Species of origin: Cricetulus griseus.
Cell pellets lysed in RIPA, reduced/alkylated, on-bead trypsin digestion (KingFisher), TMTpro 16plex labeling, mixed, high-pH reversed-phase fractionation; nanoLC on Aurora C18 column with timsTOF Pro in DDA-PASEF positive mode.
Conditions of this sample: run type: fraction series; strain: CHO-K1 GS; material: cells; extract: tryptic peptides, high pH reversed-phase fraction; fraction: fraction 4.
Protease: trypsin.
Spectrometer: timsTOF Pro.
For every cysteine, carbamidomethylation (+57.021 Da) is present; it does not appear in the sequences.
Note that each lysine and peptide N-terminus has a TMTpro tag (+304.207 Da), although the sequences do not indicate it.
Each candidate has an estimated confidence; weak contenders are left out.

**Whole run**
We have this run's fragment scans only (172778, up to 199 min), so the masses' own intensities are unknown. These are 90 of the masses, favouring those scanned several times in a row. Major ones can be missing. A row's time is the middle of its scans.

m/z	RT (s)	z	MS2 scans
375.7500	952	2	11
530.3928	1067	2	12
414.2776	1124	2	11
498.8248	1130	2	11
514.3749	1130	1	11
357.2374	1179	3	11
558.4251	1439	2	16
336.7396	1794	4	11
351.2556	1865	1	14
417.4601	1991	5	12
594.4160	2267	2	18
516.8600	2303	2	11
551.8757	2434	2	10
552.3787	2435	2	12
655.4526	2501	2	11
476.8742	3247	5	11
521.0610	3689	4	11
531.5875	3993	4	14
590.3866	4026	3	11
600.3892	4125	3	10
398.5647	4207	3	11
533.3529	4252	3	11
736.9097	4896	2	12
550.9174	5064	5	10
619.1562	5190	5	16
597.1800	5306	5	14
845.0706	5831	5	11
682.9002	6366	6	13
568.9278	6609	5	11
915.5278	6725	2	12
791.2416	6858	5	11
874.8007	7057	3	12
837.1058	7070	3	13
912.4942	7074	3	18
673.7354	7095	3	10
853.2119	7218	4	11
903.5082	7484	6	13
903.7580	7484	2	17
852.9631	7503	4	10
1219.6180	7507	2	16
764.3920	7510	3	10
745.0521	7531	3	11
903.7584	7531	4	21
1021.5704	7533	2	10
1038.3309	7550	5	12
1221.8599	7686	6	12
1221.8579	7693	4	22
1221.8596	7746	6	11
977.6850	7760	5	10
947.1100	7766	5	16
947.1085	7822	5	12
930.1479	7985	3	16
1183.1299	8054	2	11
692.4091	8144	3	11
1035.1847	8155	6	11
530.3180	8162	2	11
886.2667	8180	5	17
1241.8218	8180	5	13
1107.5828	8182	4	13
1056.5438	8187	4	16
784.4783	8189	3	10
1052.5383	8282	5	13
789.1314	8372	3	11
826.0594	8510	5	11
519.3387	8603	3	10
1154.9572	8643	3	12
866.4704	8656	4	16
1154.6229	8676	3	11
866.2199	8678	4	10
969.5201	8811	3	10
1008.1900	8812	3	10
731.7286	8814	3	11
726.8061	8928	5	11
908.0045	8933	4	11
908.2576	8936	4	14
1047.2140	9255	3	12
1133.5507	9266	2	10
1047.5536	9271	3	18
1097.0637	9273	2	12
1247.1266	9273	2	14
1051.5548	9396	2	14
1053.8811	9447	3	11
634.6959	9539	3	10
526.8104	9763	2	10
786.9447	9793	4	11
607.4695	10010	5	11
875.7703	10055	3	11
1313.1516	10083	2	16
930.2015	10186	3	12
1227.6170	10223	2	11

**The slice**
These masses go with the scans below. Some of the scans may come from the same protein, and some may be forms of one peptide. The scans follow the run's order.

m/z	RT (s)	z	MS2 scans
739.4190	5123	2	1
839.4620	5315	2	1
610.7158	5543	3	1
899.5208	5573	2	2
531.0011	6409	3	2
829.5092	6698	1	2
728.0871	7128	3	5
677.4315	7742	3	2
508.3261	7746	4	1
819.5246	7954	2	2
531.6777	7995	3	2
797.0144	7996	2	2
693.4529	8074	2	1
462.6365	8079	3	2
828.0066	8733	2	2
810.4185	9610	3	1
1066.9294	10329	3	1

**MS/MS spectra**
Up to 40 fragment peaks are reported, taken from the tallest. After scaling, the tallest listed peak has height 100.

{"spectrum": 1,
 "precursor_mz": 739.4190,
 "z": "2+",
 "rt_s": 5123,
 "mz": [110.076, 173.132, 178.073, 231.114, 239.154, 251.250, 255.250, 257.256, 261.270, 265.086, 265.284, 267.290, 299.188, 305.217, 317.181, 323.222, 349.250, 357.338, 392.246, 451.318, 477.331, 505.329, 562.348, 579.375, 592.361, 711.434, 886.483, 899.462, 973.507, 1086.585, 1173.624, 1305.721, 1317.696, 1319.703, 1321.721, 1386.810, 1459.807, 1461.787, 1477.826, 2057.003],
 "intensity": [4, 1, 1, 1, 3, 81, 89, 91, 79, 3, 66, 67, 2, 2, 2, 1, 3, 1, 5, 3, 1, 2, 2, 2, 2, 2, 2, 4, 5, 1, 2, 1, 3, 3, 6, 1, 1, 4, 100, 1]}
ID: SISFCQK, 0.90
Protein: Protein regulator of cytokinesis 1 isoform X1 (Prc1, A0A9J7FMG0)
Interpreted peaks:
392.246 b1
451.318 y1
477.331 a2
505.329 b2
562.348 y2-NH3
579.375 y2
592.361 b3
886.483 y4
899.462 b5
973.507 y5
1086.585 y6
1477.826 precursor

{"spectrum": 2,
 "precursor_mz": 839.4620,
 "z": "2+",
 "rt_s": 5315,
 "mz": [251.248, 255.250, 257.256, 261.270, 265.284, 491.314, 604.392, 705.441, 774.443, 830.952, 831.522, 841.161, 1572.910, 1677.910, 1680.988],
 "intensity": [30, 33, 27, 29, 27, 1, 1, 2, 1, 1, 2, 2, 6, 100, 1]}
ID: SVITSMCSGK, 0.90
Protein: Protein regulator of cytokinesis 1 isoform X1 (Prc1, A0A9J7FMG0)
Interpreted peaks:
491.314 b2
604.392 b3
705.441 b4
830.952 precursor-NH3++
1677.910 precursor

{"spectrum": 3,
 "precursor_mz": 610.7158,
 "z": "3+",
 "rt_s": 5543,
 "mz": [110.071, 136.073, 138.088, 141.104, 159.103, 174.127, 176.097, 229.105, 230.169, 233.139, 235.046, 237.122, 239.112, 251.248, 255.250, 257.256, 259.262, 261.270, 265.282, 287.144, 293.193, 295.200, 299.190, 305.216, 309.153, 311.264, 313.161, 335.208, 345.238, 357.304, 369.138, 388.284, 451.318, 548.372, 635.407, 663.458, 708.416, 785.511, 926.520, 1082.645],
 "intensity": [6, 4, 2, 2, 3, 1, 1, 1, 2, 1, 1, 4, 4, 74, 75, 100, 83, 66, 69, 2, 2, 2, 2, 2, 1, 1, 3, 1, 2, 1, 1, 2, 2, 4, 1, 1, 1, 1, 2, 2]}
ID: MKVDLSPK, 0.90
Protein: Protein disulfide-isomerase A5 (H671_4g11747, A0A061I5T5)
Interpreted peaks:
305.216 intact tag
451.318 y1
548.372 y2
635.407 y3
1082.645 b4

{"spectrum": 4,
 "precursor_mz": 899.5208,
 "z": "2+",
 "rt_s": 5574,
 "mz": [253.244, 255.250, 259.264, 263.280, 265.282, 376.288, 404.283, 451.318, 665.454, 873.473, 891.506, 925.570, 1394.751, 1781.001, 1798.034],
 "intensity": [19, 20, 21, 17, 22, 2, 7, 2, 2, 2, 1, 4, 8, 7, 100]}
ID: VPNGSNPYTLK, 0.90
Protein: Heterogeneous nuclear ribonucleoprotein L-like isoform X3 (Hnrnpll, A0A9J7GE43)
Interpreted peaks:
376.288 a1
404.283 b1
451.318 y1
665.454 y3
873.473 b6
925.570 y5
1394.751 y10
1798.034 precursor

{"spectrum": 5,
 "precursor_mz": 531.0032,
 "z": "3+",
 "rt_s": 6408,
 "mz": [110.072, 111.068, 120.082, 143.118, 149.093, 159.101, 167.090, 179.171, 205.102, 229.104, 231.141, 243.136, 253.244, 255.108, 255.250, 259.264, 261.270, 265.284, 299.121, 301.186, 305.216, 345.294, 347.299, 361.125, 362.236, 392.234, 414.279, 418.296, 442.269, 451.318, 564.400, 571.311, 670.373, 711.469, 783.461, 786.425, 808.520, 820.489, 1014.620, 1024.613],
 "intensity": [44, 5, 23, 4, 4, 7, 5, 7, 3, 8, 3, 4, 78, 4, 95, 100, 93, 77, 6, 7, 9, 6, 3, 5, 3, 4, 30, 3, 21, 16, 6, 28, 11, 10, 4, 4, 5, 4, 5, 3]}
ID: HEVLPFIK, 0.99
Protein: Heterogeneous nuclear ribonucleoprotein L-like isoform X3 (Hnrnpll, A0A9J7GE43)
Interpreted peaks:
110.072 Imm-H
120.082 Imm-F
392.234 b4++
414.279 a1
442.269 b1
451.318 y1
564.400 y2
571.311 b2
670.373 b3
711.469 y3
783.461 b4
808.520 y4

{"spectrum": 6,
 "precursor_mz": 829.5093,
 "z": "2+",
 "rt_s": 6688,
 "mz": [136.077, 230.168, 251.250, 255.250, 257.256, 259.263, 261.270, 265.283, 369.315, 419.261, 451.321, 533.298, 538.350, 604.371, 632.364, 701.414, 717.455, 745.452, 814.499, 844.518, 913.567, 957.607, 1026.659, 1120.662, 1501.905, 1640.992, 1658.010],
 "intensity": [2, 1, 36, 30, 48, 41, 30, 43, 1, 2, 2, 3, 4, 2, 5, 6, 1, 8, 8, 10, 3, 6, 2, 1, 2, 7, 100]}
ID: NNVLVLYSK, 0.99
Protein: Protein disulfide-isomerase A5 (H671_4g11747, A0A061I5T5)
Interpreted peaks:
136.077 Imm-Y
419.261 b1
451.321 y1
533.298 b2
538.350 y2
604.371 a3
632.364 b3
701.414 y3
717.455 a4
745.452 b4
814.499 y4
844.518 b5
913.567 y5
957.607 b6
1026.659 y6
1120.662 b7
1658.010 precursor

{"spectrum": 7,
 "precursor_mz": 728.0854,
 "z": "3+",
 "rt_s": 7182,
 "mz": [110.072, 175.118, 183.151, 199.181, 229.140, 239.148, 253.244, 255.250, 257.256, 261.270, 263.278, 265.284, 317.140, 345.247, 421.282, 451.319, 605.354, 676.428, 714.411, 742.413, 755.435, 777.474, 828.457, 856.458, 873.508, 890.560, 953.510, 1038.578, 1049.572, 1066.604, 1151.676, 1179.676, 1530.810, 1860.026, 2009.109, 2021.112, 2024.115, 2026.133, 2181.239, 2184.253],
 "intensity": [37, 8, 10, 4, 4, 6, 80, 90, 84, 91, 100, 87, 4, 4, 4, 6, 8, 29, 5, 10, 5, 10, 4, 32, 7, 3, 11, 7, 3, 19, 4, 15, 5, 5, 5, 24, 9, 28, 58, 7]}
ID: unknown

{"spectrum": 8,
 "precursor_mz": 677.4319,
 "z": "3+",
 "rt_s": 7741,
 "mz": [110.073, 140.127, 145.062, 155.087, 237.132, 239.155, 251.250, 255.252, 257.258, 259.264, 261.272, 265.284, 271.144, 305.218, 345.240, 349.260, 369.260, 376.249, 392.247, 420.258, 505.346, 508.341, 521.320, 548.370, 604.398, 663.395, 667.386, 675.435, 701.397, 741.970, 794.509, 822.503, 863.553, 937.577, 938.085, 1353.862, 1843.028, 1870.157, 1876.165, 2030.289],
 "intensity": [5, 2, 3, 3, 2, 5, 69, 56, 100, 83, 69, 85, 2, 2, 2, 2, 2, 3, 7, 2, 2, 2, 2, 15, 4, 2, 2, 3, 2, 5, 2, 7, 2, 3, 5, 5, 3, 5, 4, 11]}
ID: SLVAFLKDPK, 0.90
Protein: Protein disulfide-isomerase A5 (H671_4g11747, A0A061I5T5)
Interpreted peaks:
392.247 b1
548.370 y2
604.398 b3
663.395 y3
675.435 b4
741.970 b8++
794.509 a5
822.503 b5
2030.289 precursor

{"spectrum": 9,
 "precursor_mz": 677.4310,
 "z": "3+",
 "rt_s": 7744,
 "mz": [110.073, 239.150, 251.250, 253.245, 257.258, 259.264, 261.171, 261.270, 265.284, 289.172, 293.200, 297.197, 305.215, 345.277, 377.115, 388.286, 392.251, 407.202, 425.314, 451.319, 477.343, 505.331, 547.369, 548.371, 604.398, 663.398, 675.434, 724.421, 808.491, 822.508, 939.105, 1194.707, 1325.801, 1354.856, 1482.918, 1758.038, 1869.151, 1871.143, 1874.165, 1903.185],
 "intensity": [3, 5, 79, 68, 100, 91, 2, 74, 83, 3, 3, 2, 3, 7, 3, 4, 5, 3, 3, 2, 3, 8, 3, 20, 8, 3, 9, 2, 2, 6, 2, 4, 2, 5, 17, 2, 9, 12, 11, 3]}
The same precursor as scan 8 and at about the same time. Shared peaks include scan 8's b1, b3, b4, b5, y2 and y3.
ID: SLVAFLKDPK, 0.90
Protein: Protein disulfide-isomerase A5 (H671_4g11747, A0A061I5T5)
Interpreted peaks:
305.215 intact tag
392.251 b1
451.319 y1
505.331 b2
548.371 y2
604.398 b3
663.398 y3
675.434 b4
822.508 b5
1482.918 b8

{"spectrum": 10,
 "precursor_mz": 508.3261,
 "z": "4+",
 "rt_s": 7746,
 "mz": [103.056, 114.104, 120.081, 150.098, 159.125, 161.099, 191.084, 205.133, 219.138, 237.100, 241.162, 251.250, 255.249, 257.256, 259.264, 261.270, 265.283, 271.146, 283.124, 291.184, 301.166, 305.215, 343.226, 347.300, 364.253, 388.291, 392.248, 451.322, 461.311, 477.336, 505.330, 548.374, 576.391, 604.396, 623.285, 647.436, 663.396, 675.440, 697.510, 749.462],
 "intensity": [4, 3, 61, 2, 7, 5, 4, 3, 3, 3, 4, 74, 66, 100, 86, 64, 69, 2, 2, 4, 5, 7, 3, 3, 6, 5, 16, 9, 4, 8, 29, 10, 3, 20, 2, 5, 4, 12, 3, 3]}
Same neutral mass as scan 8, in a different charge state and at about the same time. Recurring here: scan 8's b1, b3, b4, y2 and y3.
ID: SLVAFLKDPK, 0.99
Protein: Protein disulfide-isomerase A5 (H671_4g11747, A0A061I5T5)
Interpreted peaks:
120.081 Imm-F
305.215 intact tag
364.253 a1
392.248 b1
451.322 y1
477.336 a2
505.330 b2
548.374 y2
604.396 b3
663.396 y3
675.440 b4

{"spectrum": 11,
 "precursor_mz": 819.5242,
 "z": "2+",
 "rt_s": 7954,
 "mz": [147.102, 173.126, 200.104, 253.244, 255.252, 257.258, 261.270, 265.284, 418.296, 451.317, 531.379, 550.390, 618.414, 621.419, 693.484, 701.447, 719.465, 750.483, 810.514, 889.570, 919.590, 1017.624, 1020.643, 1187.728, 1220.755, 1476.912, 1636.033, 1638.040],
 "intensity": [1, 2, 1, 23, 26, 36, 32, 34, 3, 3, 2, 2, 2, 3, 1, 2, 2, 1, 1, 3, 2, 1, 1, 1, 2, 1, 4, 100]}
ID: LLSTVAQAVK, 0.90
Protein: Protein disulfide-isomerase A5 (H671_4g11747, A0A061I5T5)
Interpreted peaks:
418.296 b1
451.317 y1
531.379 b2
550.390 y2
618.414 b3
621.419 y3
701.447 b4-H2O
719.465 b4
810.514 precursor-H2O++
889.570 b6
919.590 y6
1017.624 b7
1020.643 y7
1187.728 b9
1220.755 y9
1638.040 precursor

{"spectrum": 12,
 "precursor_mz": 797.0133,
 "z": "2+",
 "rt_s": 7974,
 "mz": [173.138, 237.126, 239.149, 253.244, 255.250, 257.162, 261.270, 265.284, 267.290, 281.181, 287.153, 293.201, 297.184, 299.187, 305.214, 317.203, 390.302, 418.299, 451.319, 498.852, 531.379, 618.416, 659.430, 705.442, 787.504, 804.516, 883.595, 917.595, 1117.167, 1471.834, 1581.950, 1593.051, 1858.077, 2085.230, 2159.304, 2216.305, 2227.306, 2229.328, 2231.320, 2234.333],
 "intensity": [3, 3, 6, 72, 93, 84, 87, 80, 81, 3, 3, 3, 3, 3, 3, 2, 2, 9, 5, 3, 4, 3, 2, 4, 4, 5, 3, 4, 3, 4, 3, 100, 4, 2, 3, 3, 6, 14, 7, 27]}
ID: LLQQLEIK, 0.90
Protein: Protein regulator of cytokinesis 1 isoform X1 (Prc1, A0A9J7FMG0)
Interpreted peaks:
305.214 intact tag
390.302 a1
418.299 b1
451.319 y1
531.379 b2
659.430 b3
787.504 b4

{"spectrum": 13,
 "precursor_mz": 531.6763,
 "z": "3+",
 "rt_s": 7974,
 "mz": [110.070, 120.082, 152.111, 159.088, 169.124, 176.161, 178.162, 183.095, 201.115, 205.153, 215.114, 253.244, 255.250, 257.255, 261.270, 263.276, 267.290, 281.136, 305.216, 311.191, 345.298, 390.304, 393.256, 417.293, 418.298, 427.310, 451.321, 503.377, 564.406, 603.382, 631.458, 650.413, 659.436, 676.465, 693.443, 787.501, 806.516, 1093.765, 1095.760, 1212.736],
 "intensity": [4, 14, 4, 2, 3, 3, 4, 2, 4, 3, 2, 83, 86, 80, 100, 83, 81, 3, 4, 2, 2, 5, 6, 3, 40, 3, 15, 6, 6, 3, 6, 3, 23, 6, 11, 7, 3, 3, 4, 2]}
Same neutral mass as scan 12, at another charge and at about the same time. Recurring here: that scan's b1, b3, b4 and y1.
ID: LLQQLEIK, 0.99
Protein: Protein regulator of cytokinesis 1 isoform X1 (Prc1, A0A9J7FMG0)
Interpreted peaks:
305.216 intact tag
390.304 a1
418.298 b1
451.321 y1
564.406 y2
631.458 a3
659.436 b3
693.443 y3
787.501 b4
806.516 y4

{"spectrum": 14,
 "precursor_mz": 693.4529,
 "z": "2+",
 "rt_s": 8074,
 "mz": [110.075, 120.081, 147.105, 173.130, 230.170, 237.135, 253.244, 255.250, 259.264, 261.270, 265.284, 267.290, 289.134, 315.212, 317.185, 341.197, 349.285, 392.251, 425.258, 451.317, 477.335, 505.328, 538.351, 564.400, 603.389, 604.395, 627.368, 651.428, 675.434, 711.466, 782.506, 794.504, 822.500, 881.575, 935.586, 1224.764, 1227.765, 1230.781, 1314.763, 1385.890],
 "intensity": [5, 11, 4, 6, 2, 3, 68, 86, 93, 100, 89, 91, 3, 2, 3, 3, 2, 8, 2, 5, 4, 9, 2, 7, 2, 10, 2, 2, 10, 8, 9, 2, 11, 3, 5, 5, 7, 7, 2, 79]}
Relative to scan 9, the neutral mass is about 644.38 Da lighter. Shared peaks include scan 9's b2, b3, b4, b5 and y1.
ID: SLVAFLK, 0.90
Protein: Protein disulfide-isomerase A5 (H671_4g11747, A0A061I5T5)
Interpreted peaks:
120.081 Imm-F
451.317 y1
477.335 a2
505.328 b2
564.400 y2
604.395 b3
675.434 b4
711.466 y3
782.506 y4
794.504 a5
822.500 b5
881.575 y5
935.586 b6
1385.890 precursor

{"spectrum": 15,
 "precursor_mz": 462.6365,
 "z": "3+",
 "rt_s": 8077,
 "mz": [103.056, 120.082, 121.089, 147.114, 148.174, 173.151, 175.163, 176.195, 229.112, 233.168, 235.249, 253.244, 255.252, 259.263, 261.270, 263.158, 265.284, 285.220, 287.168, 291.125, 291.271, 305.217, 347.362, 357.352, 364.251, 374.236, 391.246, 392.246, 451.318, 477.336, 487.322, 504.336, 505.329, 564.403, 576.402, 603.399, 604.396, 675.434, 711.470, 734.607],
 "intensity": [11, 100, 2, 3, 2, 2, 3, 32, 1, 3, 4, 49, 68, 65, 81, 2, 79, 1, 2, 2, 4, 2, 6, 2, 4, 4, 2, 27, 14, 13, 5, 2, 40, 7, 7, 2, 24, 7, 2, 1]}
Same neutral mass as scan 14, in a different charge state and at about the same time. The peaks in common include scan 14's b2, b3, b4, y1, y2 and y3.
ID: SLVAFLK, 0.99
Protein: Protein disulfide-isomerase A5 (H671_4g11747, A0A061I5T5)
Interpreted peaks:
120.082 Imm-F
364.251 a1
392.246 b1
451.318 y1
477.336 a2
487.322 b2-H2O
505.329 b2
564.403 y2
576.402 a3
604.396 b3
675.434 b4
711.470 y3

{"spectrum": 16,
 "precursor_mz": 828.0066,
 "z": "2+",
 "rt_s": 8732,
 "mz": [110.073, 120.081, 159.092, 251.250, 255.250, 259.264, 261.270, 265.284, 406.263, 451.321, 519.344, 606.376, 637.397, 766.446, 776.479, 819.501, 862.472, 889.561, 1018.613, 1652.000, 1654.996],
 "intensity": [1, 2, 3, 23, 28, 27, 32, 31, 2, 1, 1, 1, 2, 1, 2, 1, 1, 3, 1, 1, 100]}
ID: TLSGLLEWK, 0.90
Protein: Heterogeneous nuclear ribonucleoprotein L-like isoform X3 (Hnrnpll, A0A9J7GE43)
Interpreted peaks:
159.092 Imm-W
406.263 b1
451.321 y1
519.344 b2
606.376 b3
637.397 y2
766.446 y3
776.479 b5
819.501 precursor-NH3++
889.561 b6
1018.613 b7
1654.996 precursor

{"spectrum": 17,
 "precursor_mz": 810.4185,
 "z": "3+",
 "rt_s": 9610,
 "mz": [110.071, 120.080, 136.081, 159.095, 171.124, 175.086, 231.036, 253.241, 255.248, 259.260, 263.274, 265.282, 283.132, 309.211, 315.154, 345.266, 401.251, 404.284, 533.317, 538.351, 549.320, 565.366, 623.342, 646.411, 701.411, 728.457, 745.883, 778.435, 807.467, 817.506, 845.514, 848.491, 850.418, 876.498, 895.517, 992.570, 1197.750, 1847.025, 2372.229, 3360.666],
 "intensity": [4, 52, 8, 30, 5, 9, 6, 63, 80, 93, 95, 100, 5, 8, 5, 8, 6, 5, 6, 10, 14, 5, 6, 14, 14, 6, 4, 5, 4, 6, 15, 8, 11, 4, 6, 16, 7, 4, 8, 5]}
ID: VELAQFWDQCFYSK, 0.99
Protein: Protein regulator of cytokinesis 1 isoform X1 (Prc1, A0A9J7FMG0)
Interpreted peaks:
120.080 Imm-F
404.284 b1
533.317 b2
538.351 y2
646.411 b3
701.411 y3
817.506 a5
845.514 b5
848.491 y4
992.570 b6

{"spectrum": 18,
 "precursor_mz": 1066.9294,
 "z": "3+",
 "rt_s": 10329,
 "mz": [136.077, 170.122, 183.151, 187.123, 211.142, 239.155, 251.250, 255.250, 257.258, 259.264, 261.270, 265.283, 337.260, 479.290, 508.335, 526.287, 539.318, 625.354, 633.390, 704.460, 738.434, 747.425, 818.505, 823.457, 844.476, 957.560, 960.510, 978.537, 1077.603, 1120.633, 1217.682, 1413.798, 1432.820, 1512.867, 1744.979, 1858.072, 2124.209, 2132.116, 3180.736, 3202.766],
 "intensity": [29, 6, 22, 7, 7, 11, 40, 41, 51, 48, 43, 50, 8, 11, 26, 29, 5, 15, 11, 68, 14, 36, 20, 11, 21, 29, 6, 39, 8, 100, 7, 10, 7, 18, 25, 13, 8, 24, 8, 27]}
ID: SIQNPLYPITVDVLYTVCNPVGK, 0.99
Protein: Heterogeneous nuclear ribonucleoprotein L-like isoform X3 (Hnrnpll, A0A9J7GE43)
Interpreted peaks:
136.077 Imm-Y
183.151 internal PL-CO
211.142 internal PL
508.335 y2
526.287 internal PITVD
625.354 internal PITVDV
633.390 b3
704.460 y4
747.425 b4
818.505 y5
844.476 b5
957.560 b6
978.537 y6
1077.603 y7
1120.633 b7
1217.682 b8
1413.798 b10-H2O
1512.867 b11-H2O
1744.979 b13
1858.072 b14

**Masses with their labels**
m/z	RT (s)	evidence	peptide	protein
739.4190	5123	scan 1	SISFCQK	Prc1
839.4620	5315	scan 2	SVITSMCSGK	Prc1
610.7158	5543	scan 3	MKVDLSPK	Protein disulfide-isomerase A5 (A0A061I5T5)
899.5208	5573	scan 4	VPNGSNPYTLK	Hnrnpll
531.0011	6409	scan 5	HEVLPFIK	Hnrnpll
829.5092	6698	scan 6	NNVLVLYSK	Protein disulfide-isomerase A5 (A0A061I5T5)
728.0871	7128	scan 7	unassigned	-
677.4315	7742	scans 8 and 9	SLVAFLKDPK	Protein disulfide-isomerase A5 (A0A061I5T5)
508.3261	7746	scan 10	SLVAFLKDPK	Protein disulfide-isomerase A5 (A0A061I5T5)
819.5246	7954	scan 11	LLSTVAQAVK	Protein disulfide-isomerase A5 (A0A061I5T5)
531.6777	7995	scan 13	LLQQLEIK	Prc1
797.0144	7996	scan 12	LLQQLEIK	Prc1
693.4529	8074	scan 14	SLVAFLK	Protein disulfide-isomerase A5 (A0A061I5T5)
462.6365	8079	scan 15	SLVAFLK	Protein disulfide-isomerase A5 (A0A061I5T5)
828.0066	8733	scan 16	TLSGLLEWK	Hnrnpll
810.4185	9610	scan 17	VELAQFWDQCFYSK	Prc1
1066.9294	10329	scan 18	SIQNPLYPITVDVLYTVCNPVGK	Hnrnpll

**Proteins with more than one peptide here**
- Scans 1, 2, 12, 13 and 17: 4 peptides of Protein regulator of cytokinesis 1 isoform X1 (Prc1, A0A9J7FMG0). These scans cover residues 68-74, 221-228, 299-312 and 525-534 of its 620 residues.
- Scans 3, 6, 8, 9, 10, 11, 14 and 15: 5 peptides of Protein disulfide-isomerase A5 (H671_4g11747, A0A061I5T5). These scans cover residues 112-120, 131-140, 162-169 and 188-197 of its 577 residues.
- Scans 4, 5, 16 and 18: 4 peptides of Heterogeneous nuclear ribonucleoprotein L-like isoform X3 (Hnrnpll, A0A9J7GE43). These scans cover residues 229-251, 534-541, 553-561 and 580-590 of its 599 residues.